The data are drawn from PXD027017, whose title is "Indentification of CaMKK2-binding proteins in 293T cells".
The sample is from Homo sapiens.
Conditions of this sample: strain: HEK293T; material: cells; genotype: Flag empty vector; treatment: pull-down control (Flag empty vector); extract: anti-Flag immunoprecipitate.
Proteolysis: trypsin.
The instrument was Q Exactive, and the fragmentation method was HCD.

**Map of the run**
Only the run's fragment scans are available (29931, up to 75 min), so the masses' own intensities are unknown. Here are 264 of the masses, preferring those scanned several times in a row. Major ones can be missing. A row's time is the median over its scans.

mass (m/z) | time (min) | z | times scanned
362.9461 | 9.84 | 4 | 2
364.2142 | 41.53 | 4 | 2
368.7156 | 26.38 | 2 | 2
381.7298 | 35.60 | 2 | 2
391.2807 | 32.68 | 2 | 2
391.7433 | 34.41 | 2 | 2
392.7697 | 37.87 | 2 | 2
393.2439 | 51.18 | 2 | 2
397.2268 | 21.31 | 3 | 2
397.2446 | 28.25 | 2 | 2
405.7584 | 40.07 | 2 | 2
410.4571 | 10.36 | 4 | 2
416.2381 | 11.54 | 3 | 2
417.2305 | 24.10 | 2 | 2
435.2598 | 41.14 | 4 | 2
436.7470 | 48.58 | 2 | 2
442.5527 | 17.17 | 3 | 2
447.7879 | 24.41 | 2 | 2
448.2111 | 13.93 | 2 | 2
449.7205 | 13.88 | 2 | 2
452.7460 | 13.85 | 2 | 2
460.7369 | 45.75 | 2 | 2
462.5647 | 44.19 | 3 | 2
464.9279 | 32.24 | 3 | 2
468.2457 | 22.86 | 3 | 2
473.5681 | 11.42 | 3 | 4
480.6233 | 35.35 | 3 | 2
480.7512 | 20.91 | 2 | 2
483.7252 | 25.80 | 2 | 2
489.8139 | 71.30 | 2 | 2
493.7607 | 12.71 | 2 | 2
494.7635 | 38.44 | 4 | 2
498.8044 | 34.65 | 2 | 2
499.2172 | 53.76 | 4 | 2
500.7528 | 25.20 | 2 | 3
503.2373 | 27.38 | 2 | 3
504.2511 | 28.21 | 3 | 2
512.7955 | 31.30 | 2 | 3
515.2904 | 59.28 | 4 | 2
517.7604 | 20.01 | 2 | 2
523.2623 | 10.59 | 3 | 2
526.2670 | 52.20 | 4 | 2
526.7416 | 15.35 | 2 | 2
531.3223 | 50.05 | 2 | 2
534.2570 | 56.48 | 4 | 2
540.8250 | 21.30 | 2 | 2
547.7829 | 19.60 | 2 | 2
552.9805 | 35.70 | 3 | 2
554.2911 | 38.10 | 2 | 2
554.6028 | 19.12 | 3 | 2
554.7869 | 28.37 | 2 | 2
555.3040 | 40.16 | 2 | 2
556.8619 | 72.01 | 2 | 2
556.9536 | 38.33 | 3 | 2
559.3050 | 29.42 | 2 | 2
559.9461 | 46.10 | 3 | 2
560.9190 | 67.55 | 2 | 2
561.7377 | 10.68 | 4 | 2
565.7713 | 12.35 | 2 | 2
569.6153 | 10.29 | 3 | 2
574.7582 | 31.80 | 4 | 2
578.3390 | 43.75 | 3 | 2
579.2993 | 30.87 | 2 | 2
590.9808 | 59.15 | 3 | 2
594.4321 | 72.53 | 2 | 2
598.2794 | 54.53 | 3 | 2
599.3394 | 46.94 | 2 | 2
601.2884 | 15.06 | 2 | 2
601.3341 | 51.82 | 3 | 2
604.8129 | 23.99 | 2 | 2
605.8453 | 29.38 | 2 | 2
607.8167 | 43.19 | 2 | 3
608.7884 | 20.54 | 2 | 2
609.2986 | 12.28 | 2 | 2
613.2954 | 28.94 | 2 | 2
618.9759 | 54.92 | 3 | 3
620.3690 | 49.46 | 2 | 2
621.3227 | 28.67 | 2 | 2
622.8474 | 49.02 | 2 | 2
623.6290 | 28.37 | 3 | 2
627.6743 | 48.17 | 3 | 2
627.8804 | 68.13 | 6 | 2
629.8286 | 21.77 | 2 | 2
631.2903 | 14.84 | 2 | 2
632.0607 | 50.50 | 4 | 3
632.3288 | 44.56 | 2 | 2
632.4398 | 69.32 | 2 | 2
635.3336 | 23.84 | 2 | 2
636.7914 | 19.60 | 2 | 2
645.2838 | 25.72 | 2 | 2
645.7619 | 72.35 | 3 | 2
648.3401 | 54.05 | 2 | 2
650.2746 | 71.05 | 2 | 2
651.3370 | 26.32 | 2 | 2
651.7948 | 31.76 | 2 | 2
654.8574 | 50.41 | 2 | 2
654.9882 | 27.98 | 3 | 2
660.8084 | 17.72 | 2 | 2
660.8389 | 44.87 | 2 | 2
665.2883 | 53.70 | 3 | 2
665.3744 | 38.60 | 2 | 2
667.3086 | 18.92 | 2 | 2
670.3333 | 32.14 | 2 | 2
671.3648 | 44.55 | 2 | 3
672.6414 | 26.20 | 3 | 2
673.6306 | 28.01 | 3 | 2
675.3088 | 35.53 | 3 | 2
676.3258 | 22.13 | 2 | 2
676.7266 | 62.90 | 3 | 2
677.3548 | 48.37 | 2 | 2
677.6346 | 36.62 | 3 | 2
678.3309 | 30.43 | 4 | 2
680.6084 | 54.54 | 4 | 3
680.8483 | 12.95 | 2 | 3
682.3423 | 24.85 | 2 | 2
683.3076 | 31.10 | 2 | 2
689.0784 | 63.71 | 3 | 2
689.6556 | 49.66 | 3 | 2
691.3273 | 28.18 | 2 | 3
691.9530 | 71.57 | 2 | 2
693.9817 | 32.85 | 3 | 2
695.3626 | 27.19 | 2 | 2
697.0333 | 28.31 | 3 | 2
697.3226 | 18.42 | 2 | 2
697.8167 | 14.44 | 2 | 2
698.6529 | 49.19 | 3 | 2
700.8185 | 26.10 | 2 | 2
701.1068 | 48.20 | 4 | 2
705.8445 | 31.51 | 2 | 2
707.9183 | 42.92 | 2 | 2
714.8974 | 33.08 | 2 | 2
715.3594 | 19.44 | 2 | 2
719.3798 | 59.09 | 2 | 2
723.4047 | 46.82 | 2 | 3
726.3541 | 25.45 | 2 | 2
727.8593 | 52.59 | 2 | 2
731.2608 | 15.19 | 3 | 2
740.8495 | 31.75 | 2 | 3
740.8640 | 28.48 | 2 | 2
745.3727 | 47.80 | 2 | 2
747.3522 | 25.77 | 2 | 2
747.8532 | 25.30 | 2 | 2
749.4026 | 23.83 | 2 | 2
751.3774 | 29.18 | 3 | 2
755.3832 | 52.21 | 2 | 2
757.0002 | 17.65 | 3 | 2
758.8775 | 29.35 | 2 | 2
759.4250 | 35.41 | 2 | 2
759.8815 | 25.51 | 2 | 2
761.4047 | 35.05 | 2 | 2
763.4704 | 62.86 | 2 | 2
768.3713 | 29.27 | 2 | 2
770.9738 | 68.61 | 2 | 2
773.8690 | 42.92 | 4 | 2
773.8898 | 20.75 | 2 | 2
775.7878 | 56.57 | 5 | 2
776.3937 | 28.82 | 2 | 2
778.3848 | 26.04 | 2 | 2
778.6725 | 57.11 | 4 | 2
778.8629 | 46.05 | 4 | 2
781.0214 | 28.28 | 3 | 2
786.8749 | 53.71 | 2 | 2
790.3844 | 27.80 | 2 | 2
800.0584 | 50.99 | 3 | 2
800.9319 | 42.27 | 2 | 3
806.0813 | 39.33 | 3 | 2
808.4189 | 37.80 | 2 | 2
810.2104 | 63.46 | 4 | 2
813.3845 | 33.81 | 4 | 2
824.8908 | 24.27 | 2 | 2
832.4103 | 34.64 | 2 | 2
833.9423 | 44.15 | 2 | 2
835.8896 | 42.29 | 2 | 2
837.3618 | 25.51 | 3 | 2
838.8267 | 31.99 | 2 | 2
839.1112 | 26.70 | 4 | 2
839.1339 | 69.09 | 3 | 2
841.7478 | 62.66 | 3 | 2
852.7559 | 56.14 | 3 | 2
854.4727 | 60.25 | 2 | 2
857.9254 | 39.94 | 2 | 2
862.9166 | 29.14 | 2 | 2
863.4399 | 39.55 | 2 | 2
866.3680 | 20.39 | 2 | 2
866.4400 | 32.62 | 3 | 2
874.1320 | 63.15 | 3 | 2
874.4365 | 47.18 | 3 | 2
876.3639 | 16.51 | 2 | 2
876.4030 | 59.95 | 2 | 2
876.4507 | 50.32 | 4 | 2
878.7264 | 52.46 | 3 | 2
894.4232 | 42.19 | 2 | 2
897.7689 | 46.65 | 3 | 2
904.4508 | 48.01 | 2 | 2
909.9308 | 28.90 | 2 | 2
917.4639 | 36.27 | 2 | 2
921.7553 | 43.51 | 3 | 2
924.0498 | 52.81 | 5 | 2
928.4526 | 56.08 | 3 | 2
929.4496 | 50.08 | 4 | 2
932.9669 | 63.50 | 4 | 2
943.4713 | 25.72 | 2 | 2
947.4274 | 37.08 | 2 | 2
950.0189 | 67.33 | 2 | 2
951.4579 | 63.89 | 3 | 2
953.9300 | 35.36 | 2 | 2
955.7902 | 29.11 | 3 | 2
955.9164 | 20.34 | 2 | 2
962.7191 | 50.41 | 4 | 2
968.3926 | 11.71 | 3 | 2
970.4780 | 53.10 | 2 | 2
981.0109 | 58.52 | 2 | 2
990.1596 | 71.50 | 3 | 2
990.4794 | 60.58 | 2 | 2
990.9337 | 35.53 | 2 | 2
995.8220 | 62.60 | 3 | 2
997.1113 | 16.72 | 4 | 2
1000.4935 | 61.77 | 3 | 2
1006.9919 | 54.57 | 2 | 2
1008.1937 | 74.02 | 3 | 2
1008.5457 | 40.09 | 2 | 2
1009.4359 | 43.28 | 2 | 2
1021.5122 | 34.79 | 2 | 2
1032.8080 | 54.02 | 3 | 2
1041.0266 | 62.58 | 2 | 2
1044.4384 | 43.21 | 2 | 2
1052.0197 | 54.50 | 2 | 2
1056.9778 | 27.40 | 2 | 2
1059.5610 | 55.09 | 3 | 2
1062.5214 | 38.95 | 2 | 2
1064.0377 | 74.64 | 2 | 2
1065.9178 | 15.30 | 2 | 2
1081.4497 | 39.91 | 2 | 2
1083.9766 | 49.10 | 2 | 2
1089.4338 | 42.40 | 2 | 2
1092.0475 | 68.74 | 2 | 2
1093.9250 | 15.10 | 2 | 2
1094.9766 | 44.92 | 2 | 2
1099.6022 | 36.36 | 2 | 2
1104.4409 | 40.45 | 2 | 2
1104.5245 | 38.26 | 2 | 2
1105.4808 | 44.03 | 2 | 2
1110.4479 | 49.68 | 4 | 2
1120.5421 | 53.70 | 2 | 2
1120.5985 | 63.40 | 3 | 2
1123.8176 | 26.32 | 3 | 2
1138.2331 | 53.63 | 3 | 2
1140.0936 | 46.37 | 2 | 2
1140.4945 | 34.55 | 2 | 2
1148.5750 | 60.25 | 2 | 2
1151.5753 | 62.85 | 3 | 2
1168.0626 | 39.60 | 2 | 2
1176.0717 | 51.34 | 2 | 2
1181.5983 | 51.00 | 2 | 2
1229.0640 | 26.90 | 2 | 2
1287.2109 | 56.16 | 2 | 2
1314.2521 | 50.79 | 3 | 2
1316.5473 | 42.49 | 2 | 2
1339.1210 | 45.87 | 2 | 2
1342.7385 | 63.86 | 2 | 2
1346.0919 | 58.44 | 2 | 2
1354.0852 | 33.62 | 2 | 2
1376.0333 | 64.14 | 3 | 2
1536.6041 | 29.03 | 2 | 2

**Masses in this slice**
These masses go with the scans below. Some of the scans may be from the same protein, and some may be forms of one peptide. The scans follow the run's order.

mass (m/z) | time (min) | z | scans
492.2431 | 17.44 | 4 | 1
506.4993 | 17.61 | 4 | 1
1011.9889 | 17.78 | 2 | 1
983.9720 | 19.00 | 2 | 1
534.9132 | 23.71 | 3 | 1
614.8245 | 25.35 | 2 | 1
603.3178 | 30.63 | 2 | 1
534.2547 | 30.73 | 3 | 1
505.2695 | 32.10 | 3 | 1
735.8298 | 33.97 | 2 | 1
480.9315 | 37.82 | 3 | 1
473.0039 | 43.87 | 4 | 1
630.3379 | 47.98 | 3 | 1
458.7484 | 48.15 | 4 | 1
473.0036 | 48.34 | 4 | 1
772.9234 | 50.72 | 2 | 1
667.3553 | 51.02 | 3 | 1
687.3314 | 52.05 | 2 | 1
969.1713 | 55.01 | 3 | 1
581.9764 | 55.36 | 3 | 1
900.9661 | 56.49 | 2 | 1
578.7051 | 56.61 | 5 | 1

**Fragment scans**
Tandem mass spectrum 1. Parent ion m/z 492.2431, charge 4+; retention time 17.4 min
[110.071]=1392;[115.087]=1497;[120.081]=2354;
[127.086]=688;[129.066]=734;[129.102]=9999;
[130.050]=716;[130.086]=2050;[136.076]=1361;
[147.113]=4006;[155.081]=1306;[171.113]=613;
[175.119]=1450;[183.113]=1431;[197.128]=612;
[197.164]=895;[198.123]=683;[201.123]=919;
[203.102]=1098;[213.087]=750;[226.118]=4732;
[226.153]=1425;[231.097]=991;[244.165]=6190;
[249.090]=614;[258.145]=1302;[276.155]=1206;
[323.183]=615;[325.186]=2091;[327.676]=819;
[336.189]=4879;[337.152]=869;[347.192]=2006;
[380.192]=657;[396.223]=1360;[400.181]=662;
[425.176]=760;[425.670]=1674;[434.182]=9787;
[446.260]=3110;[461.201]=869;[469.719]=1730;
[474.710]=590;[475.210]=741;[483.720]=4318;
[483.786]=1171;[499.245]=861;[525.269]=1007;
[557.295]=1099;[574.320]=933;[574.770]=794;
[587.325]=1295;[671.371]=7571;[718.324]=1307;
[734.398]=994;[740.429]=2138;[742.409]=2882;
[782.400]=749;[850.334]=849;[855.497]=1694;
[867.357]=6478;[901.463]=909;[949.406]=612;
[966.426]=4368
Proposed peptide: KGHEENGDVVTEPQVAEK
P(correct): 99%
Could also be: none
Assigned peaks: 110.071 is imm H; 129.102 is y1-H2O; 130.086 is y1-NH3; 147.113 is y1; 171.113 is internal VA; 183.113 is internal VT-H2O; 198.123 is internal PQ-CO; 201.123 is internal VT; 203.102 is internal TE-CO; 213.087 is internal TE-H2O; 226.118 is internal PQ; 231.097 is internal TE; 258.145 is y2-H2O; 276.155 is y2; 323.183 is b3; 325.186 is internal PQV; 327.676 is y6-NH3²⁺; 336.189 is y6²⁺; 347.192 is y3; 396.223 is internal PQVA; 425.176 is b8-H2O²⁺; 425.670 is b8-NH3²⁺; 434.182 is b8²⁺; 446.260 is y4; 474.710 is b9-H2O²⁺; 483.720 is b9²⁺; 525.269 is internal PQVAE; 557.295 is y5-NH3; 574.320 is y5; 574.770 is b11-H2O²⁺; 671.371 is y6; 782.400 is y7-H2O; 850.334 is b8-NH3; 867.357 is b8; 901.463 is y8; 949.406 is b9-NH3; 966.426 is b9

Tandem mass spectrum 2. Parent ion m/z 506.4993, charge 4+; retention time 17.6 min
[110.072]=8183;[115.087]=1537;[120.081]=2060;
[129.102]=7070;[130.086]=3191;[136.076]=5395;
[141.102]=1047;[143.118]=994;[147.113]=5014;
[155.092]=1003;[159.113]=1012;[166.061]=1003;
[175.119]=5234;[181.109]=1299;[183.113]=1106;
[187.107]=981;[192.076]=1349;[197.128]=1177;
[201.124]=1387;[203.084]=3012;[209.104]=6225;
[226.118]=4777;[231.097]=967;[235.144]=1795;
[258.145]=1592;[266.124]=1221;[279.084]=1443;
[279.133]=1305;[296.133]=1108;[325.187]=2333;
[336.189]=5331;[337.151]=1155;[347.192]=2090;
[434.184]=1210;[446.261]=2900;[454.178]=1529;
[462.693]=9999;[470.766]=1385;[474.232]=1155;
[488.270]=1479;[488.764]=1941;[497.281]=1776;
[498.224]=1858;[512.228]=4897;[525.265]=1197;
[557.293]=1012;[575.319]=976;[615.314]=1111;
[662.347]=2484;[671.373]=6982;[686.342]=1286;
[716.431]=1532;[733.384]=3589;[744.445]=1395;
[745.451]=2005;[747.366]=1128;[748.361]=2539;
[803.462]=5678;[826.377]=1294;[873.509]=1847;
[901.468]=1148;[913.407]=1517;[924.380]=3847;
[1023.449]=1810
Proposed peptide: KGH[Carbamidomethyl]EENGDVVTEPQVAEK
P(correct): 10%
Could also be: [Carbamidomethyl]-KGHEENGDVVTEPQVAEK (prob. 10%); KGHEENGD[Carbamidomethyl]VVTEPQVAEK (prob. 5%); K[Carbamidomethyl]GHEENGDVVTEPQVAEK (prob. 5%); something unlisted (prob. 70%)
Same sequence; the site is what is uncertain.
Assigned peaks under the best match: 110.072 is imm H; 129.102 is y1-H2O; 130.086 is y1-NH3; 147.113 is y1; 258.145 is y2-H2O; 325.187 is internal PQV; 336.189 is y6²⁺; 347.192 is y3; 446.261 is y4; 454.178 is b8-NH3²⁺; 462.693 is b8²⁺; 512.228 is b9²⁺; 525.265 is internal PQVAE; 557.293 is y5-NH3; 671.373 is y6; 901.468 is y8; 924.380 is b8; 1023.449 is b9

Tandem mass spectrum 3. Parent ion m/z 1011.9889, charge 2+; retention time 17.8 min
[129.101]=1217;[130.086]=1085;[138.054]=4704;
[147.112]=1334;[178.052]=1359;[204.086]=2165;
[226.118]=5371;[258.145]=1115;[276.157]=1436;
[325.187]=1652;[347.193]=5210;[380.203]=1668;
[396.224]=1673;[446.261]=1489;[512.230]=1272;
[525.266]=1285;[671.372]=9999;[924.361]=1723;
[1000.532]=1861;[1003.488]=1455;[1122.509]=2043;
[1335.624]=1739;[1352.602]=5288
Proposed peptide: [Carbamidomethyl]-KGHEENGDVVTEPQVAEK
P(correct): 25%
Could also be: KGH[Carbamidomethyl]EENGDVVTEPQVAEK (prob. 10%); something unlisted (prob. 65%)
Same sequence; the site is what is uncertain.
Assigned peaks under the best match: 129.101 is y1-H2O; 130.086 is y1-NH3; 147.112 is y1; 226.118 is b2-NH3; 258.145 is y2-H2O; 276.157 is y2; 325.187 is internal PQV; 347.193 is y3; 380.203 is b3; 396.224 is internal PQVA; 446.261 is y4; 512.230 is b9²⁺; 525.266 is internal PQVAE; 671.372 is y6; 1000.532 is y9; 1003.488 is precursor-NH3²⁺; 1122.509 is b10; 1352.602 is b12

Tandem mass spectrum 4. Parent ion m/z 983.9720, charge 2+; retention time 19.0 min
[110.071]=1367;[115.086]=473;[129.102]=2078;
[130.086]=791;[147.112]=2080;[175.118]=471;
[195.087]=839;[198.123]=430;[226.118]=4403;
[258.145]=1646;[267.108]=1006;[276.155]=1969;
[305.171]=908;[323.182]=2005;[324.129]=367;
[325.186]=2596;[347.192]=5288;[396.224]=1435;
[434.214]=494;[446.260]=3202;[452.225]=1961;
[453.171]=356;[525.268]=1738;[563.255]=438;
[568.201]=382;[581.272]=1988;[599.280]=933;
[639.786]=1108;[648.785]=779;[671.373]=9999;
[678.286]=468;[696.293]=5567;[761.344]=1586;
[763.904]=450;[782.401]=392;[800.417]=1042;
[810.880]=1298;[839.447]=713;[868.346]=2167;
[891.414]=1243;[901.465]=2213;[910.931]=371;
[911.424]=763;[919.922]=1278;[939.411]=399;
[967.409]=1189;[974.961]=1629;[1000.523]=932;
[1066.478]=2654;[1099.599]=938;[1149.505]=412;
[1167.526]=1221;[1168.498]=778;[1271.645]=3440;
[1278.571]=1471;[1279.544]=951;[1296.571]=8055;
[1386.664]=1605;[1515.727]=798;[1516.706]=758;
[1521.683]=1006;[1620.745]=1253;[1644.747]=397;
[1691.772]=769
Against scan 1, the neutral mass is about 0.99 Da heavier. Shared peaks include that scan's b3, y1, y2, y3, y4, y6 and y8. Moved by the same mass: scan 1's b8 to 868.346, b9 to 967.409.
Proposed peptide: KGHEEN[Deamidated]GDVVTEPQVAEK
P(correct): 99%
Could also be: none
Assigned peaks: 110.071 is imm H; 129.102 is y1-H2O; 130.086 is y1-NH3; 147.112 is y1; 195.087 is internal GH; 198.123 is internal PQ-CO; 226.118 is internal PQ; 258.145 is y2-H2O; 267.108 is internal HE; 276.155 is y2; 305.171 is b3-H2O; 323.182 is b3; 324.129 is internal GHE; 325.186 is internal PQV; 347.192 is y3; 396.224 is internal PQVA; 434.214 is b4-H2O; 446.260 is y4; 452.225 is b4; 453.171 is internal GHEE; 525.268 is internal PQVAE; 563.255 is b5-H2O; 581.272 is b5; 639.786 is b12-H2O²⁺; 648.785 is b12²⁺; 671.373 is y6; 678.286 is b6-H2O; 696.293 is b6; 761.344 is b14²⁺; 782.401 is y7-H2O; 800.417 is y7; 810.880 is b15²⁺; 868.346 is b8; 891.414 is y16²⁺; 901.465 is y8; 919.922 is y17²⁺; 939.411 is a9; 967.409 is b9; 974.961 is precursor-H2O²⁺; 1000.523 is y9; 1066.478 is b10; 1099.599 is y10; 1149.505 is b11-H2O; 1167.526 is b11; 1271.645 is y12; 1278.571 is b12-H2O; 1279.544 is b12-NH3; 1296.571 is b12; 1386.664 is y13; 1515.727 is y14; 1521.683 is b14; 1620.745 is b15; 1644.747 is y15; 1691.772 is b16

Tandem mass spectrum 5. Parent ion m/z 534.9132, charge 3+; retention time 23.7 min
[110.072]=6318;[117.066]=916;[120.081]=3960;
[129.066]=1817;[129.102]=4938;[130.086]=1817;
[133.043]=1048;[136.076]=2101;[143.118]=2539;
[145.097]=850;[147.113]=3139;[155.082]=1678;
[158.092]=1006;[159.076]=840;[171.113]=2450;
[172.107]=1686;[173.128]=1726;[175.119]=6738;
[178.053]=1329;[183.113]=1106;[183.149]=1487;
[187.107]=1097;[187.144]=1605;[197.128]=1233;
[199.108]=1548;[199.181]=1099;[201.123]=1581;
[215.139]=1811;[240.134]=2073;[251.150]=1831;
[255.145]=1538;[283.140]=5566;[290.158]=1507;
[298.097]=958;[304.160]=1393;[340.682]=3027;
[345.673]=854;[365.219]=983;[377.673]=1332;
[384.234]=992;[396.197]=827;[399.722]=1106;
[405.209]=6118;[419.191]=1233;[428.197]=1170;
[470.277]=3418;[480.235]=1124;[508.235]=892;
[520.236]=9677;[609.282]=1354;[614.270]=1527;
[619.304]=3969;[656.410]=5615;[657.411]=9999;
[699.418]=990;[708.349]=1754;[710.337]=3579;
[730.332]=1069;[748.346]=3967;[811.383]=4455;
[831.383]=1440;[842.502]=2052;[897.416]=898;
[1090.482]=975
Proposed peptide: TPLHC[Carbamidomethyl]VM[Oxidation]EVDTER
P(correct): 99%
Could also be: none
Assigned peaks: 110.072 is imm H; 133.043 is imm C(cam); 158.092 is y1-NH3; 171.113 is a2; 175.119 is y1; 199.108 is b2; 304.160 is y2; 345.673 is b6-H2O²⁺; 405.209 is y3; 419.191 is b7-H2O²⁺; 428.197 is b7²⁺; 508.235 is internal PLHC[Carbamidomethyl]; 520.236 is y4; 609.282 is b5; 619.304 is y5; 708.349 is b6; 730.332 is y6-H2O; 748.346 is y6; 831.383 is y7-CH4SO; 1090.482 is y9-CH4SO

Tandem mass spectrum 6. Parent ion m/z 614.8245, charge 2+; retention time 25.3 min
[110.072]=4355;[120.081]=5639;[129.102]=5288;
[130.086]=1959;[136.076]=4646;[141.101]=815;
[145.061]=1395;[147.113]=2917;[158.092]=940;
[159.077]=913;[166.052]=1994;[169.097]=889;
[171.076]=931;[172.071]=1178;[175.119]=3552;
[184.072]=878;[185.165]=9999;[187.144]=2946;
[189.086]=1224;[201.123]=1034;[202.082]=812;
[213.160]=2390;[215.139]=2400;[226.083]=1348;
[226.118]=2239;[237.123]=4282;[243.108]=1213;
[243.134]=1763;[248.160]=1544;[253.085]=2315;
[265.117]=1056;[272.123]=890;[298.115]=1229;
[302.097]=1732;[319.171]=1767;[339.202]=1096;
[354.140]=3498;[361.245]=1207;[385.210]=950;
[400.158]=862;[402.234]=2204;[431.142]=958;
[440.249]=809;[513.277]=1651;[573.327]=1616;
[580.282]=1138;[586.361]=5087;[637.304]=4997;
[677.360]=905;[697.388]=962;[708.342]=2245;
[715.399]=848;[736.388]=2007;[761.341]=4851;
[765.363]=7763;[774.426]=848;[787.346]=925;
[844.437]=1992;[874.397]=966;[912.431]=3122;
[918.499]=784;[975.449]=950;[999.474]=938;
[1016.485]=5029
Proposed peptide: LVD[Carbamidomethyl]EEPQLTK
P(correct): 90%
Could also be: none
Assigned peaks: 129.102 is y1-H2O; 130.086 is y1-NH3; 147.113 is y1; 185.165 is a2; 213.160 is b2; 248.160 is y2; 339.202 is internal PQL; 361.245 is y3; 385.210 is b3; 431.142 is internal D[Carbamidomethyl]EE; 440.249 is internal PQLT; 586.361 is y5; 697.388 is y6-H2O; 715.399 is y6; 844.437 is y7; 999.474 is y8-NH3; 1016.485 is y8

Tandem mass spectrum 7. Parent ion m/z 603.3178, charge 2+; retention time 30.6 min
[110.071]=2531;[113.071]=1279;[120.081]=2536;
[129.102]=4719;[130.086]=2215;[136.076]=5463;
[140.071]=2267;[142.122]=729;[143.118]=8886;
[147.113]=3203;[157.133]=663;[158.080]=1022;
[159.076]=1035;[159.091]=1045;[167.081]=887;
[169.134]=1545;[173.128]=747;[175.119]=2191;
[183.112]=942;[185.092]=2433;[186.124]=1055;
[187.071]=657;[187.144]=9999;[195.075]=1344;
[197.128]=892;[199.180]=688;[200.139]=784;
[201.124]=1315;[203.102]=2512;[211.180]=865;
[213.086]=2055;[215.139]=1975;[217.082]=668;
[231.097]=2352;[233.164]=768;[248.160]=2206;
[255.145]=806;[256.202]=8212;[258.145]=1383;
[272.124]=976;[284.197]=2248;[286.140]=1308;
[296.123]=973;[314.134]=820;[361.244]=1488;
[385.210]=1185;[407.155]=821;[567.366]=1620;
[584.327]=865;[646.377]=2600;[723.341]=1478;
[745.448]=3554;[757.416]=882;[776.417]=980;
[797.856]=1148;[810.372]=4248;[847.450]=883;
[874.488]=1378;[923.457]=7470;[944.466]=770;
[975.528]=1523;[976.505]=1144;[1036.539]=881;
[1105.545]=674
Proposed peptide: ETTEVD[Carbamidomethyl]LLTK
P(correct): 75%
Could also be: something unlisted (prob. 25%)
Assigned peaks: 129.102 is y1-H2O; 130.086 is y1-NH3; 147.113 is y1; 203.102 is a2; 213.086 is b2-H2O; 231.097 is b2; 248.160 is y2; 314.134 is b3-H2O; 361.244 is y3; 385.210 is internal VD[Carbamidomethyl]L; 646.377 is y5; 745.448 is y6; 874.488 is y7; 975.528 is y8

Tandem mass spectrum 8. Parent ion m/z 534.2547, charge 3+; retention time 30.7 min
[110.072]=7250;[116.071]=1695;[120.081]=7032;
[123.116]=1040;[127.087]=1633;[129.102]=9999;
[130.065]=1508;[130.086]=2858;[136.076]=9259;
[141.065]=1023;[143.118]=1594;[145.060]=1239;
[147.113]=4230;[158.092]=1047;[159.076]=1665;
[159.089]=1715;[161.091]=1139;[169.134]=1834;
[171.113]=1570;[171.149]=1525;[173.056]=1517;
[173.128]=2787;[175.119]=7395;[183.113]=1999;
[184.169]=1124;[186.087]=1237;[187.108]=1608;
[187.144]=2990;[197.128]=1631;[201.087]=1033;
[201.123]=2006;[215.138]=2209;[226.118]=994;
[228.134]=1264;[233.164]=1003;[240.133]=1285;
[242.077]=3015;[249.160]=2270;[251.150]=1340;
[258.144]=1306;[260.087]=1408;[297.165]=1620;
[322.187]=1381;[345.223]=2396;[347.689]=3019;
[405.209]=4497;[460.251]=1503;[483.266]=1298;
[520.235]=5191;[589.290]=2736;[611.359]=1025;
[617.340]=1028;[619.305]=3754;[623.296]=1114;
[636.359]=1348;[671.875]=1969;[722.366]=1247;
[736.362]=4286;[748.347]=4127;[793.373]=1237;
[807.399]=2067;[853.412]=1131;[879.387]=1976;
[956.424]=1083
Against scan 5, the neutral mass is about 1.98 Da lighter. Recurring here: that scan's y1, y3, y4, y5 and y6.
Proposed peptide: TPLHC[Propionamide]VMEVDTER
P(correct): 70%
Could also be: something unlisted (prob. 30%)
Assigned peaks: 110.072 is imm H; 158.092 is y1-NH3; 171.113 is a2; 175.119 is y1; 405.209 is y3; 520.235 is y4; 619.305 is y5; 623.296 is b5; 722.366 is b6; 748.347 is y6; 853.412 is b7; 879.387 is y7

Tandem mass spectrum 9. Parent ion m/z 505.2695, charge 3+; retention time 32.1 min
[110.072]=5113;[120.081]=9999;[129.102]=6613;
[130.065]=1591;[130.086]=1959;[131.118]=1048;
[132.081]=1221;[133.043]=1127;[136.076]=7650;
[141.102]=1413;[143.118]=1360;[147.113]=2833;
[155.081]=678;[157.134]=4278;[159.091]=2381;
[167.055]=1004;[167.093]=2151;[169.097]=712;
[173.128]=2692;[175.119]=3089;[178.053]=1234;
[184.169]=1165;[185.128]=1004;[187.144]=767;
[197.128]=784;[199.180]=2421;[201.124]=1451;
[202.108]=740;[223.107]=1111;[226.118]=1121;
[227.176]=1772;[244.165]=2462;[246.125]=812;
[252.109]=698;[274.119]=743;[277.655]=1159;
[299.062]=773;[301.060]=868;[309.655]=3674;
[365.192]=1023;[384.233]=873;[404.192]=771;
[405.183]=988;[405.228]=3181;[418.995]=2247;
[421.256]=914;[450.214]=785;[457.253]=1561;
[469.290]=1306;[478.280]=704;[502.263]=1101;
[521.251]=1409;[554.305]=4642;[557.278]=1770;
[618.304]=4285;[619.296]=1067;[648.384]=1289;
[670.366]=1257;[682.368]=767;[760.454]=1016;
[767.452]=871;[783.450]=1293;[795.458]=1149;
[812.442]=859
Proposed peptide: ILH[Carbamidomethyl]GLGFTPAM[Oxidation]QR
P(correct): 60%
Could also be: [Carbamidomethyl]-ILHGLGFTPAM[Oxidation]QR (prob. 10%); something unlisted (prob. 30%)
Same sequence; the site is what is uncertain.
Assigned peaks under the best match: 110.072 is imm H; 120.081 is imm F; 175.119 is y1; 199.180 is a2; 227.176 is b2; 277.655 is y5-CH4SO²⁺; 309.655 is y5²⁺; 365.192 is internal LH[Carbamidomethyl]G; 421.256 is b3; 450.214 is y3; 457.253 is y4-CH4SO; 478.280 is b4; 521.251 is y4; 554.305 is y5-CH4SO; 618.304 is y5; 648.384 is b6; 767.452 is a7; 795.458 is b7

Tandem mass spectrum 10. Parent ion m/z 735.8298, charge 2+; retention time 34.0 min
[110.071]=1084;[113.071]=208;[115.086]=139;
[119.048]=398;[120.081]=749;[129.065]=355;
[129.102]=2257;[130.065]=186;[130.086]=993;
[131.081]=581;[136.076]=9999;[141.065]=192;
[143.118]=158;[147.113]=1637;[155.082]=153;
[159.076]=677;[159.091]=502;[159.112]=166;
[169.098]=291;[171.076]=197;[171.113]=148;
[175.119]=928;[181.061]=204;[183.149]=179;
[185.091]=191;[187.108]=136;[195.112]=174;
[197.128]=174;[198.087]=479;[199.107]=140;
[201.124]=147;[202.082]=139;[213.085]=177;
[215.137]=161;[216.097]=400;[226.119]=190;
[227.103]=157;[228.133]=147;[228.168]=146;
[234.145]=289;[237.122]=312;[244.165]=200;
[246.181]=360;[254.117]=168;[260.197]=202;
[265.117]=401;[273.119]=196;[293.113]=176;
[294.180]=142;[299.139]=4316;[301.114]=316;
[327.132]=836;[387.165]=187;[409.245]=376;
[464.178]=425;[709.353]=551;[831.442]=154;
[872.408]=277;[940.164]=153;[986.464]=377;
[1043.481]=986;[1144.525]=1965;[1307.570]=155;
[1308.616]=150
Proposed peptide: YYTGNYD[Carbamidomethyl]QYVK
P(correct): 75%
Could also be: something unlisted (prob. 25%)
Assigned peaks: 129.102 is y1-H2O; 130.086 is y1-NH3; 131.081 is internal TG-CO; 136.076 is imm Y; 141.065 is internal TG-H2O; 147.113 is y1; 159.076 is internal TG; 228.168 is y2-H2O; 237.122 is internal YT-CO; 246.181 is y2; 265.117 is internal YT; 273.119 is internal TGN; 299.139 is a2; 301.114 is internal D[Carbamidomethyl]Q; 327.132 is b2; 409.245 is y3; 464.178 is internal YD[Carbamidomethyl]Q; 709.353 is y5; 872.408 is y6; 986.464 is y7; 1043.481 is y8; 1144.525 is y9; 1307.570 is y10

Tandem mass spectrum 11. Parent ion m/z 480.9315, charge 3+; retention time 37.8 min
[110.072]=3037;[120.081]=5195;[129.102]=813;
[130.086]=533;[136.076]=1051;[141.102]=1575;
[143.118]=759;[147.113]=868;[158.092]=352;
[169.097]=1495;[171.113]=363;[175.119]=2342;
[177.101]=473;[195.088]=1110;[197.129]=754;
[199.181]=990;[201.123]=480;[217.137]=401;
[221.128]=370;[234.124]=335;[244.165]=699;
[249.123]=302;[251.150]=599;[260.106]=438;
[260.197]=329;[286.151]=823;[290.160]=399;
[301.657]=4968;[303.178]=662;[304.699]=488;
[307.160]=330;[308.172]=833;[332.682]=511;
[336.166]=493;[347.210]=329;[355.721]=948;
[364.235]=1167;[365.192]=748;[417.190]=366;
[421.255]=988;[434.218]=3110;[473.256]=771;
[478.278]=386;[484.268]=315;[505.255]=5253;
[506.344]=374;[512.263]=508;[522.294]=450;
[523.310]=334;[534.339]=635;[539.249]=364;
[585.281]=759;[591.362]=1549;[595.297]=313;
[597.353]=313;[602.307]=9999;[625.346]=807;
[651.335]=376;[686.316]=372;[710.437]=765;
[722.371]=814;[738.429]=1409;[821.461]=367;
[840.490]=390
Proposed peptide: ILHGLGFTPAMQR
P(correct): 98%
Could also be: none
Assigned peaks: 110.072 is imm H; 120.081 is imm F; 141.102 is internal PA-CO; 143.118 is internal GL-CO; 158.092 is y1-NH3; 169.097 is internal PA; 171.113 is internal GL; 175.119 is y1; 195.088 is internal HG; 199.181 is a2; 221.128 is internal FT-CO; 249.123 is internal FT; 251.150 is internal LH; 260.106 is internal MQ; 286.151 is y2-NH3; 301.657 is y5²⁺; 303.178 is y2; 308.172 is internal LHG; 364.235 is b3; 365.192 is internal HGLG; 417.190 is y3-NH3; 421.255 is b4; 434.218 is y3; 505.255 is y4; 506.344 is a5; 534.339 is b5; 585.281 is y5-NH3; 591.362 is b6; 602.307 is y5; 710.437 is a7; 738.429 is b7; 821.461 is b8-H2O

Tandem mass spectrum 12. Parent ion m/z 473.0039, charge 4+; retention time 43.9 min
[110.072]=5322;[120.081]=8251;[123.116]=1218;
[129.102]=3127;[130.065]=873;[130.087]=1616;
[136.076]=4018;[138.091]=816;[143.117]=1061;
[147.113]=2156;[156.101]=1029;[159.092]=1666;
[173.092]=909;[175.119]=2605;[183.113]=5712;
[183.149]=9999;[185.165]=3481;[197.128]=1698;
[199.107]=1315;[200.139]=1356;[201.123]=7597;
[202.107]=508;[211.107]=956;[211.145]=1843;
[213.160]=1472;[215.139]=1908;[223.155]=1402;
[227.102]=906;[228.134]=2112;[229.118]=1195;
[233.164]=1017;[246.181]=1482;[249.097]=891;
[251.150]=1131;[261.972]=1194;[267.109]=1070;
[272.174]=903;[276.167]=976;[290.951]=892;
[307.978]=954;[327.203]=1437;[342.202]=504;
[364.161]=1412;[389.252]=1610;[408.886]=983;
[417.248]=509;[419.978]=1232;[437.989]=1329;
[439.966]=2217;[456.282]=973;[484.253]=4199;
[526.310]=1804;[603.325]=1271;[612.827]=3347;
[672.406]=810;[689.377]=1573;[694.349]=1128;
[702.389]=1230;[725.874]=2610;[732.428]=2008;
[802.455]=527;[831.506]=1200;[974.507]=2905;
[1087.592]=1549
Proposed peptide: EVPIPEHID[Carbamidomethyl]IYHLTR
P(correct): 85%
Could also be: something unlisted (prob. 15%)
Assigned peaks: 110.072 is imm H; 136.076 is imm Y; 175.119 is y1; 201.123 is a2; 211.107 is b2-H2O; 229.118 is b2; 276.167 is y2; 364.161 is internal PEH; 389.252 is y3; 408.886 is y9³⁺; 484.253 is y11³⁺; 526.310 is y4; 612.827 is y9²⁺; 689.377 is y5; 725.874 is y11²⁺; 802.455 is y6; 974.507 is y7; 1087.592 is y8

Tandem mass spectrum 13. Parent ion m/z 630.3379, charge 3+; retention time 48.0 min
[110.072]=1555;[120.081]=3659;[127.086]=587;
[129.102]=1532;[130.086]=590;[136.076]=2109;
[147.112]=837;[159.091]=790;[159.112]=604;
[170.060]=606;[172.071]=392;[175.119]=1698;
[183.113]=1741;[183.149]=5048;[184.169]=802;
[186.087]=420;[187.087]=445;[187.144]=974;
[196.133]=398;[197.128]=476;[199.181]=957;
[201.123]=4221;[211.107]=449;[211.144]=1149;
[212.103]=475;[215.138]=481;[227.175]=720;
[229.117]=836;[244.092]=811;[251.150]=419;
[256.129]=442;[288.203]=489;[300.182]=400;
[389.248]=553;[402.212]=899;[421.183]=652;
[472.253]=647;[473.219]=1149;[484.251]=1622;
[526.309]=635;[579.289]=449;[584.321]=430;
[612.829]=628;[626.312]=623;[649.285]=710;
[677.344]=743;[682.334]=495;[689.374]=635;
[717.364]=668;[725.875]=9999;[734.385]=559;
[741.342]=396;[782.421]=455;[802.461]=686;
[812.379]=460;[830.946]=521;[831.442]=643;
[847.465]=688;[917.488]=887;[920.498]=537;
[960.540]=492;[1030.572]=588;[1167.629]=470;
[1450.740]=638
The same neutral mass as scan 12, at another charge, but 4 min later. A modification may sit on another residue here, which would move the fragments between the two sites. Recurring here: that scan's b2, y1, y3, y4, y5, y6 and y11²⁺.
Proposed peptide: EVPIPE[Carbamidomethyl]HIDIYHLTR
P(correct): 60%
Could also be: EVPIPEH[Carbamidomethyl]IDIYHLTR (prob. 30%)
Same sequence; the site is what is uncertain.
Assigned peaks under the best match: 110.072 is imm H; 136.076 is imm Y; 175.119 is y1; 183.149 is internal PI-CO; 187.144 is internal LT-CO; 197.128 is internal VP; 201.123 is a2; 211.107 is b2-H2O; 211.144 is internal PI; 215.138 is internal LT; 229.117 is b2; 251.150 is internal HI; 389.248 is y3; 421.183 is internal PE[Carbamidomethyl]H; 526.309 is y4; 584.321 is y9²⁺; 677.344 is y10²⁺; 689.374 is y5; 717.364 is y11-NH3²⁺; 725.875 is y11²⁺; 782.421 is y12²⁺; 802.461 is y6; 830.946 is y13²⁺; 831.442 is y13²⁺ isotope; 917.488 is y7; 1030.572 is y8; 1167.629 is y9; 1450.740 is y11

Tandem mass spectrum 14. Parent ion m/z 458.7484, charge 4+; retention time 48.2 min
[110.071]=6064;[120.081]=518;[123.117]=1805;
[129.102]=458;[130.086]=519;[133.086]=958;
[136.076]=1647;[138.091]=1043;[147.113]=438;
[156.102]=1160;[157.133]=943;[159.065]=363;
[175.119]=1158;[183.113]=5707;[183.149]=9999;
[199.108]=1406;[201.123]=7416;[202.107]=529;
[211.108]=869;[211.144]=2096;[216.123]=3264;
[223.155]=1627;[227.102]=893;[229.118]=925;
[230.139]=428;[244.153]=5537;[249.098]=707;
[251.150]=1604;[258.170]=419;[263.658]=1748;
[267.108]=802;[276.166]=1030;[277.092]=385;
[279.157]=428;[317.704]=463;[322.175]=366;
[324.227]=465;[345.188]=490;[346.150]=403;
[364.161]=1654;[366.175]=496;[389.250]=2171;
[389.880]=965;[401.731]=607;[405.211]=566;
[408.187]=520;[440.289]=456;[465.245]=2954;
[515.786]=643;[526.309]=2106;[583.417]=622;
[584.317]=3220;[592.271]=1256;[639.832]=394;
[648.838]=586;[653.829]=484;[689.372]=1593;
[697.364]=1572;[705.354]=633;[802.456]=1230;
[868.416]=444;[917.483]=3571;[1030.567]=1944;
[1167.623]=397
Compared with scan 12, this peptide measures about 57.02 Da lighter. Recurring here: scan 12's b2, y1, y2, y3, y4, y5 and y6. Moved by the same mass, divided by the ion's charge: that scan's y7 to 917.483, y8 to 1030.567, y9²⁺ to 584.317, y9³⁺ to 389.880, y11²⁺ to 697.364.
Proposed peptide: EVPIPEHIDIYHLTR
P(correct): 99%
Could also be: none
Assigned peaks: 110.071 is imm H; 136.076 is imm Y; 175.119 is y1; 183.149 is internal PI-CO; 199.108 is internal PE-CO; 201.123 is a2; 211.108 is b2-H2O; 211.144 is internal PI; 223.155 is internal HI-CO; 227.102 is internal PE; 229.118 is b2; 249.098 is internal EH-H2O; 251.150 is internal HI; 263.658 is y4²⁺; 267.108 is internal EH; 276.166 is y2; 345.188 is y5²⁺; 346.150 is internal PEH-H2O; 364.161 is internal PEH; 366.175 is internal HID; 389.250 is y3; 389.880 is y9³⁺; 401.731 is y6²⁺; 465.245 is y11³⁺; 515.786 is y8²⁺; 526.309 is y4; 584.317 is y9²⁺; 592.271 is internal PEHID; 639.832 is y10-H2O²⁺; 648.838 is y10²⁺; 689.372 is y5; 697.364 is y11²⁺; 705.354 is internal PEHIDI; 802.456 is y6; 917.483 is y7; 1030.567 is y8; 1167.623 is y9

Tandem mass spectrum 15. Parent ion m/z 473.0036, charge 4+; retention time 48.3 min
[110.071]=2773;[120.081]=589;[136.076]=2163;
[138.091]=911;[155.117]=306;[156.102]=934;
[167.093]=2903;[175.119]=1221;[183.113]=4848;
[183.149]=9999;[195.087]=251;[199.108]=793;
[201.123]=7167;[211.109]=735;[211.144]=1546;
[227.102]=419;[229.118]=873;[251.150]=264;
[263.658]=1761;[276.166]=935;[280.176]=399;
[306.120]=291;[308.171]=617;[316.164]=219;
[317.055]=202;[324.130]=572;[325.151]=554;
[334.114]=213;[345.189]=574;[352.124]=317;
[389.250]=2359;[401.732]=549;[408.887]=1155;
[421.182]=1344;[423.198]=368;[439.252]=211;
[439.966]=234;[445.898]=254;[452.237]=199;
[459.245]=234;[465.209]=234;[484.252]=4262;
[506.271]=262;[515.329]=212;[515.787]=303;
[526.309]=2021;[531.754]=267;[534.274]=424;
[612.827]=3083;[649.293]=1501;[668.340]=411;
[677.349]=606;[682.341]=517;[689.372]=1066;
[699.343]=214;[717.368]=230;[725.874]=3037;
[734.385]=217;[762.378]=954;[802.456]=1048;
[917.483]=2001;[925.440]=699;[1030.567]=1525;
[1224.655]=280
The same precursor as scan 12, but 4 min later. A modification may sit on another residue here, which would move the fragments between the two sites. The peaks in common include that scan's y3, y4, y5, y6, y9²⁺, y9³⁺, y11²⁺ and y11³⁺.
Proposed peptide: EVPIPEH[Carbamidomethyl]IDIYHLTR
P(correct): 90%
Could also be: none
Assigned peaks: 110.071 is imm H; 136.076 is imm Y; 175.119 is y1; 183.149 is internal PI-CO; 199.108 is internal PE-CO; 201.123 is a2; 211.109 is b2-H2O; 211.144 is internal PI; 227.102 is internal PE; 229.118 is b2; 251.150 is internal HL; 263.658 is y4²⁺; 276.166 is y2; 280.176 is internal H[Carbamidomethyl]I-CO; 306.120 is internal EH[Carbamidomethyl]-H2O; 308.171 is internal H[Carbamidomethyl]I; 324.130 is internal EH[Carbamidomethyl]; 345.189 is y5²⁺; 389.250 is y3; 401.732 is y6²⁺; 408.887 is y9³⁺; 421.182 is internal PEH[Carbamidomethyl]; 423.198 is internal H[Carbamidomethyl]ID; 439.252 is b4; 459.245 is y7²⁺; 484.252 is y11³⁺; 515.787 is y8²⁺; 526.309 is y4; 612.827 is y9²⁺; 649.293 is internal PEH[Carbamidomethyl]ID; 668.340 is y10-H2O²⁺; 677.349 is y10²⁺; 682.341 is b11²⁺; 689.372 is y5; 717.368 is y11-NH3²⁺; 725.874 is y11²⁺; 762.378 is internal PEH[Carbamidomethyl]IDI; 802.456 is y6; 917.483 is y7; 1030.567 is y8; 1224.655 is y9

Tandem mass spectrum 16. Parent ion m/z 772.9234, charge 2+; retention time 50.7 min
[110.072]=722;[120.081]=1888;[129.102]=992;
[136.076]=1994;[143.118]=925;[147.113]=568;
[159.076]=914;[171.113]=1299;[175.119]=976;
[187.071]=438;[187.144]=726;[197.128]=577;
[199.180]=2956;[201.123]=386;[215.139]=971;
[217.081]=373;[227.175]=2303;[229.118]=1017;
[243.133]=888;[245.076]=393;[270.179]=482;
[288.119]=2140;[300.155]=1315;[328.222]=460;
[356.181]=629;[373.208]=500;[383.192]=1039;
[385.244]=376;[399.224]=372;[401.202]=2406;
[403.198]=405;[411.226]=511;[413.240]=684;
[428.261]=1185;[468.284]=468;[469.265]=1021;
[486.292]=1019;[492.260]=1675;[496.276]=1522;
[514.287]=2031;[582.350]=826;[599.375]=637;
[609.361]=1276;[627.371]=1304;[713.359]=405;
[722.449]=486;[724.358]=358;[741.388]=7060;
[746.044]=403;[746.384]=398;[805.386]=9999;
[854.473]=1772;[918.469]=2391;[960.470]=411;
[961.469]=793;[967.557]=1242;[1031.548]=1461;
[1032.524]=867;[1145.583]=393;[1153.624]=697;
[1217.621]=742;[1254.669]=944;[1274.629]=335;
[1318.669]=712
Proposed peptide: LLTGELLPTDGM[Oxidation]IR
P(correct): 99%
Could also be: none
Assigned peaks: 159.076 is internal TG; 175.119 is y1; 187.071 is internal GE; 187.144 is internal LT-CO; 197.128 is internal LT-H2O; 199.180 is a2; 215.139 is internal LT; 217.081 is internal TD; 227.175 is b2; 243.133 is internal EL; 288.119 is internal TGE; 300.155 is internal GEL; 328.222 is b3; 385.244 is b4; 401.202 is internal LTGE; 403.198 is y7²⁺; 413.240 is internal GELL; 428.261 is y4-CH4SO; 486.292 is a5; 492.260 is y4; 496.276 is b5-H2O; 514.287 is b5; 599.375 is a6; 609.361 is b6-H2O; 627.371 is b6; 722.449 is b7-H2O; 741.388 is y7-CH4SO; 805.386 is y7; 854.473 is y8-CH4SO; 918.469 is y8; 967.557 is y9-CH4SO; 1031.548 is y9; 1153.624 is y11-CH4SO; 1217.621 is y11; 1254.669 is y12-CH4SO; 1318.669 is y12

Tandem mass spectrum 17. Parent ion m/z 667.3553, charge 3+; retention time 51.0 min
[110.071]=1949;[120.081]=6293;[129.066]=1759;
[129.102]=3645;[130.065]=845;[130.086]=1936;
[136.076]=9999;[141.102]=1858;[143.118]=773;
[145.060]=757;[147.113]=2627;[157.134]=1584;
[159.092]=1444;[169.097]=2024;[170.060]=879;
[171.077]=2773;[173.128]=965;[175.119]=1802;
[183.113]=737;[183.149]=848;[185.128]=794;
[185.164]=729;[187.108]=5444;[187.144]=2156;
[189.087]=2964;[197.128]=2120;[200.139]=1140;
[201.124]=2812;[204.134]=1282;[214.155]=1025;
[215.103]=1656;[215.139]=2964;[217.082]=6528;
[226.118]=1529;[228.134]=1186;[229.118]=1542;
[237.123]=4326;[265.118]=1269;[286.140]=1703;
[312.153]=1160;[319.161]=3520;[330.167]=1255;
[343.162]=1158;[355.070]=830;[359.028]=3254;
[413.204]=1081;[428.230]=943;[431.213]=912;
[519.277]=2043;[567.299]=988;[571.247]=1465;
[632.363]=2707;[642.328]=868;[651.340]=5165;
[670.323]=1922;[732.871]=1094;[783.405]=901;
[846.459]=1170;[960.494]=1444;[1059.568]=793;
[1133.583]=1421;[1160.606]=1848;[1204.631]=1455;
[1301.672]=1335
Proposed peptide: DVQIGDIVTVGE[Methyl]C[Carbamidomethyl]RPLSK
P(correct): 25%
Could also be: DVQIGDIVTVGEC[Carbamidomethyl]R[Methyl]PLSK (prob. 15%); something unlisted (prob. 60%)
Same sequence; the site is what is uncertain.
Assigned peaks under the best match: 129.102 is y1-H2O; 130.086 is y1-NH3; 147.113 is y1; 187.108 is a2; 215.103 is b2; 343.162 is b3; 960.494 is y8; 1059.568 is y9; 1160.606 is y10

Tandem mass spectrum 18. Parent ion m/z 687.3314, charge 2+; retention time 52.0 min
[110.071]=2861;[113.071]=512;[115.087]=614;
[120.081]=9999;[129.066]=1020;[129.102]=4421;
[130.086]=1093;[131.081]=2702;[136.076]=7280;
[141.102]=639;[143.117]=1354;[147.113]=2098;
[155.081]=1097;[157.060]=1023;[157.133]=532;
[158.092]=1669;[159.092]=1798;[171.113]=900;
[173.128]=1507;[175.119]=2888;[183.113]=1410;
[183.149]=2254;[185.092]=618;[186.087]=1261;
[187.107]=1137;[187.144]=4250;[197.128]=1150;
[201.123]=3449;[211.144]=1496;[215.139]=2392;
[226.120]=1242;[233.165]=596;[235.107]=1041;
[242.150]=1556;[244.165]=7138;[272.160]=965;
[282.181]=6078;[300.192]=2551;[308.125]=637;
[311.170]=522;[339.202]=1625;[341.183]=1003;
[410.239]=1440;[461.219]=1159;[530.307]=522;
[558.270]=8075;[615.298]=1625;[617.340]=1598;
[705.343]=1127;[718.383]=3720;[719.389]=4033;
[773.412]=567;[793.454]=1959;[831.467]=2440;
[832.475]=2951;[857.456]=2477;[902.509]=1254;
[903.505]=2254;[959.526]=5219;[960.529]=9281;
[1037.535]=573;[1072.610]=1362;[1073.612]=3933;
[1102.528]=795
Proposed peptide: [Carbamidomethyl]-TLSFYFPPC[Carbamidomethyl]GK
P(correct): 45%
Could also be: something unlisted (prob. 55%)
Assigned peaks: 120.081 is imm F; 129.102 is y1-H2O; 130.086 is y1-NH3; 131.081 is a1; 136.076 is imm Y; 147.113 is y1; 187.107 is y2-NH3; 244.165 is a2; 272.160 is b2; 341.183 is b3-H2O; 461.219 is y4; 558.270 is y5; 705.343 is y6

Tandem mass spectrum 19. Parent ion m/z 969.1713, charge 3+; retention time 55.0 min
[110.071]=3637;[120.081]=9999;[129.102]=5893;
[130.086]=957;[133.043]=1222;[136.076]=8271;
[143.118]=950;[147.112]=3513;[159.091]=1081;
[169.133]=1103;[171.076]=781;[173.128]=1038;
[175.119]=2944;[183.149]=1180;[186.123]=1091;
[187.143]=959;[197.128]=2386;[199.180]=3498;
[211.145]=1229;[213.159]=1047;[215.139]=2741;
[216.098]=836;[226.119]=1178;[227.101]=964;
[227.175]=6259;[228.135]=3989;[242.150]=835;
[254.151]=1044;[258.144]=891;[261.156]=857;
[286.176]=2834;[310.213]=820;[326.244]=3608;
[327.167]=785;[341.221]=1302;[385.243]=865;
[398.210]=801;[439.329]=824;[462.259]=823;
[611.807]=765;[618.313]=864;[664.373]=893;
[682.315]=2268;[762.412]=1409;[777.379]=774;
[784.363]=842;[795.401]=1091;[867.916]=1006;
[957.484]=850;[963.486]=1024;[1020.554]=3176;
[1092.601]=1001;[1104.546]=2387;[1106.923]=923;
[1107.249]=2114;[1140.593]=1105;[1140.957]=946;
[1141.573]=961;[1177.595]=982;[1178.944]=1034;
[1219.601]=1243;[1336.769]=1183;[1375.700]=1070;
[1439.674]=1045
Proposed peptide: ILVLVSHSQDFLNGVC[Carbamidomethyl]TNIIHM[Oxidation]HNK
P(correct): 90%
Could also be: none
Assigned peaks: 110.071 is imm H; 120.081 is imm F; 129.102 is y1-H2O; 130.086 is y1-NH3; 133.043 is imm C(cam); 147.112 is y1; 199.180 is a2; 227.175 is b2; 261.156 is y2; 326.244 is b3; 341.221 is internal NII; 398.210 is y3; 439.329 is b4; 618.313 is y5-CH4SO; 682.315 is y5; 762.412 is b14²⁺; 777.379 is y13²⁺; 795.401 is y6; 963.486 is precursor-NH3³⁺; 1092.601 is b10; 1219.601 is y10-CH4SO; 1439.674 is y12

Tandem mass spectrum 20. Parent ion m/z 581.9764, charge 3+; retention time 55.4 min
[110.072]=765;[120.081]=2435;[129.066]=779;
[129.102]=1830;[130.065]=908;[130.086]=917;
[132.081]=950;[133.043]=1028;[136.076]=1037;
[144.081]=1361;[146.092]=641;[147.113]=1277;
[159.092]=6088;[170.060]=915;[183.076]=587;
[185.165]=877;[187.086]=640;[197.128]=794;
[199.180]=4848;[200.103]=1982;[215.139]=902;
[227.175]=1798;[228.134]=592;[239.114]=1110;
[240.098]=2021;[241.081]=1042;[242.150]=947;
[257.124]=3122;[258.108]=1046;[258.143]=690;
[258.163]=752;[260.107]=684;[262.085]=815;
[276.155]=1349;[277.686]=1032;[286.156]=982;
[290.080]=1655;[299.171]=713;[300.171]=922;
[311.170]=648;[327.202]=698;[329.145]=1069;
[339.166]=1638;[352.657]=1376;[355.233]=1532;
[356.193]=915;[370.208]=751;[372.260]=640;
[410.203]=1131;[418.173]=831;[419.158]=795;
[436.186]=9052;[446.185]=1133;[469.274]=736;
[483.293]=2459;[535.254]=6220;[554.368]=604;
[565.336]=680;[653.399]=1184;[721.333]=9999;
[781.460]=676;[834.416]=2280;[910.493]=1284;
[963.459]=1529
Proposed peptide: LIQQVAQEIWVC[Carbamidomethyl]EK
P(correct): 99%
Could also be: none
Assigned peaks: 129.102 is y1-H2O; 130.086 is y1-NH3; 133.043 is imm C(cam); 147.113 is y1; 159.092 is imm W; 199.180 is a2; 200.103 is internal AQ; 227.175 is b2; 228.134 is internal QV; 240.098 is internal QE-H2O; 242.150 is internal IQ; 257.124 is internal QQ; 258.108 is internal QE; 258.143 is y2-H2O; 260.107 is internal VC[Carbamidomethyl]; 262.085 is internal C[Carbamidomethyl]E-CO; 276.155 is y2; 286.156 is internal WV; 290.080 is internal C[Carbamidomethyl]E; 299.171 is internal QVA; 300.171 is internal IW; 329.145 is internal AQE; 352.657 is y5-NH3²⁺; 355.233 is b3; 356.193 is internal QQV; 370.208 is internal IQQ; 418.173 is y3-H2O; 419.158 is y3-NH3; 436.186 is y3; 446.185 is internal WVC[Carbamidomethyl]; 469.274 is internal IQQV; 483.293 is b4; 535.254 is y4; 565.336 is b5-NH3; 653.399 is b6; 721.333 is y5; 781.460 is b7; 834.416 is y6; 910.493 is b8; 963.459 is y7

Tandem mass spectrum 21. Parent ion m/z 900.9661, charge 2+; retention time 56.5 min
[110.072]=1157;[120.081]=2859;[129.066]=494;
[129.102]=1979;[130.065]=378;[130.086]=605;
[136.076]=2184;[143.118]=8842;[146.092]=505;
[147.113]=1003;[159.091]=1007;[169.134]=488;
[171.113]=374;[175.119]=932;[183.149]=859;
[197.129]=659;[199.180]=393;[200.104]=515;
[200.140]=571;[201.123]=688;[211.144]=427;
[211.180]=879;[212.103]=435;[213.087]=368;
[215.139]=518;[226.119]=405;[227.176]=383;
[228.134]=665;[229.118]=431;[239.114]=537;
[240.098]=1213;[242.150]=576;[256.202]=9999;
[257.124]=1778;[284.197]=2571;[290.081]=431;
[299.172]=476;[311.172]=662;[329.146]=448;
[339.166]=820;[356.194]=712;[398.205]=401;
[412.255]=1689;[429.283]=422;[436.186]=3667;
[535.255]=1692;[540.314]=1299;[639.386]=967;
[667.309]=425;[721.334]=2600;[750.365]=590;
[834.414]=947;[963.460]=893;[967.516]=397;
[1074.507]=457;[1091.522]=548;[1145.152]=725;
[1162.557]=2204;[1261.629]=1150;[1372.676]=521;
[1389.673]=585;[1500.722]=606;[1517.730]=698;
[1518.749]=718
Relative to scan 20, the neutral mass is about 57.01 Da heavier. The peaks in common include scan 20's y1, y3, y4, y5, y6 and y7. Moved by the same mass: scan 20's b4 to 540.314, b8 to 967.516.
Proposed peptide: [Carbamidomethyl]-LIQQVAQEIWVC[Carbamidomethyl]EK
P(correct): 85%
Could also be: something unlisted (prob. 15%)
Assigned peaks: 129.102 is y1-H2O; 130.086 is y1-NH3; 143.118 is a1; 147.113 is y1; 159.091 is imm W; 171.113 is b1; 200.104 is internal AQ; 200.140 is internal QV-CO; 228.134 is internal QV; 242.150 is internal IQ; 256.202 is a2; 257.124 is internal QQ; 284.197 is b2; 290.081 is internal C[Carbamidomethyl]E; 299.172 is internal QVA; 329.146 is internal AQE; 356.194 is internal QQV; 412.255 is b3; 436.186 is y3; 535.255 is y4; 540.314 is b4; 639.386 is b5; 721.334 is y5; 750.365 is y12-H2O²⁺; 834.414 is y6; 963.460 is y7; 967.516 is b8; 1091.522 is y8; 1162.557 is y9; 1261.629 is y10; 1389.673 is y11; 1500.722 is y12-NH3; 1517.730 is y12

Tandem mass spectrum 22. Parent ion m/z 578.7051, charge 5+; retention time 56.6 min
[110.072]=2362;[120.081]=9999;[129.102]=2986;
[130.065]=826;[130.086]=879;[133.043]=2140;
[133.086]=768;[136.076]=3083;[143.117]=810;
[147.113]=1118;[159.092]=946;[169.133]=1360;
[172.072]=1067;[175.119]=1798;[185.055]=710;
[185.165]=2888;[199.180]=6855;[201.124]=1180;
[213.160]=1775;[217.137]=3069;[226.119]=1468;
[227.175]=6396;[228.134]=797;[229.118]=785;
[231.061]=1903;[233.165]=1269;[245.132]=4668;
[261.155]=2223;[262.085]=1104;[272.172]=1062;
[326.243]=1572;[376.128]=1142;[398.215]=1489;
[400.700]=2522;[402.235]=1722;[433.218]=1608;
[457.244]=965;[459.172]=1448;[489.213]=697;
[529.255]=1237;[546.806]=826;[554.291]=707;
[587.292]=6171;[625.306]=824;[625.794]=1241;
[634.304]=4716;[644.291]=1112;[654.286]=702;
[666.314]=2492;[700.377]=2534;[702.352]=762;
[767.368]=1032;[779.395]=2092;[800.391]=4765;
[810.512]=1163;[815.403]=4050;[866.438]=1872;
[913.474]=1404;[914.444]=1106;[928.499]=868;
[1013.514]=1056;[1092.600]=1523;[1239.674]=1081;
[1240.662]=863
Compared with scan 19, the neutral mass is about 16.00 Da lighter. The peaks in common include scan 19's b2, b3, b10, y1, y2 and y3. Shifted by that mass: scan 19's y5 to 666.314, y6 to 779.395.
Proposed peptide: ILVLVSHSQDFLNGVC[Carbamidomethyl]TNIIHMHNK
P(correct): 99%
Could also be: none
Assigned peaks: 110.072 is imm H; 120.081 is imm F; 129.102 is y1-H2O; 130.086 is y1-NH3; 133.043 is imm C(cam); 147.113 is y1; 199.180 is a2; 227.175 is b2; 261.155 is y2; 326.243 is b3; 376.128 is internal C[Carbamidomethyl]TN; 398.215 is y3; 489.213 is internal C[Carbamidomethyl]TNI; 529.255 is y4; 546.806 is b10²⁺; 554.291 is y9²⁺; 625.306 is y10-H2O²⁺; 625.794 is y10-NH3²⁺; 634.304 is y10²⁺; 666.314 is y5; 779.395 is y6; 1092.600 is b10; 1239.674 is b11

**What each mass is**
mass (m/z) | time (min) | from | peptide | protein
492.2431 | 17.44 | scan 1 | KGHEENGDVVTEPQVAEK | ABCF2
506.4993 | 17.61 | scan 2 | KGH[Carbamidomethyl]EENGDVVTEPQVAEK (only a guess) | ABCF2, if the peptide is right
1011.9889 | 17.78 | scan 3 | [Carbamidomethyl]-KGHEENGDVVTEPQVAEK (only a guess) | ABCF2, if the peptide is right
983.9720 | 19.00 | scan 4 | KGHEEN[Deamidated]GDVVTEPQVAEK | ABCF2
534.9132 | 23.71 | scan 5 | TPLHC[Carbamidomethyl]VM[Oxidation]EVDTER | ABCF2
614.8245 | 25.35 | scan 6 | LVD[Carbamidomethyl]EEPQLTK | ABCF2
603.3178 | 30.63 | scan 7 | ETTEVD[Carbamidomethyl]LLTK (uncertain) | ABCF2, if the peptide is right
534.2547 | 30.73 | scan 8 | TPLHC[Propionamide]VMEVDTER (uncertain) | ABCF2, if the peptide is right
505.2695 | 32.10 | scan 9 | ILH[Carbamidomethyl]GLGFTPAM[Oxidation]QR (uncertain) | ABCF2, if the peptide is right
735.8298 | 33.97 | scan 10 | YYTGNYD[Carbamidomethyl]QYVK (uncertain) | ABCF2, if the peptide is right
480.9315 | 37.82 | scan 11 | ILHGLGFTPAMQR | ABCF2
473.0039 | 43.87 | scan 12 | EVPIPEHID[Carbamidomethyl]IYHLTR | ABCF2
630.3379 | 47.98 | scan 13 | EVPIPE[Carbamidomethyl]HIDIYHLTR (site uncertain) | ABCF2
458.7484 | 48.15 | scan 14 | EVPIPEHIDIYHLTR | ABCF2
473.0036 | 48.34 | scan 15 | EVPIPEH[Carbamidomethyl]IDIYHLTR | ABCF2
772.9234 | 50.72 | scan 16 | LLTGELLPTDGM[Oxidation]IR | ABCF2
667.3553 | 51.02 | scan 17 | DVQIGDIVTVGE[Methyl]C[Carbamidomethyl]RPLSK (only a guess) | RPS11, if the peptide is right
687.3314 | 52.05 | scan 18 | [Carbamidomethyl]-TLSFYFPPC[Carbamidomethyl]GK (only a guess) | ABCF2, if the peptide is right
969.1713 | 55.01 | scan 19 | ILVLVSHSQDFLNGVC[Carbamidomethyl]TNIIHM[Oxidation]HNK | ABCF2
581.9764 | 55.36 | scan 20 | LIQQVAQEIWVC[Carbamidomethyl]EK | ABCF2
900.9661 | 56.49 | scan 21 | [Carbamidomethyl]-LIQQVAQEIWVC[Carbamidomethyl]EK | ABCF2
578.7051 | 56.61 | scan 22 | ILVLVSHSQDFLNGVC[Carbamidomethyl]TNIIHMHNK | ABCF2

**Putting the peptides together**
- Scans 1, 4, 5, 6, 11, 12, 13, 14, 15, 16, 19, 20, 21 and 22: 8 peptides of ATP-binding cassette sub-family F member 2 (ABCF2, Q9UG63). These scans cover residues 25-42, 135-149, 157-169, 211-223, 277-301, 442-455, 575-588 and 609-618 of its 623 residues. Scans 2, 3, 7, 8, 9, 10 and 18 may belong here too.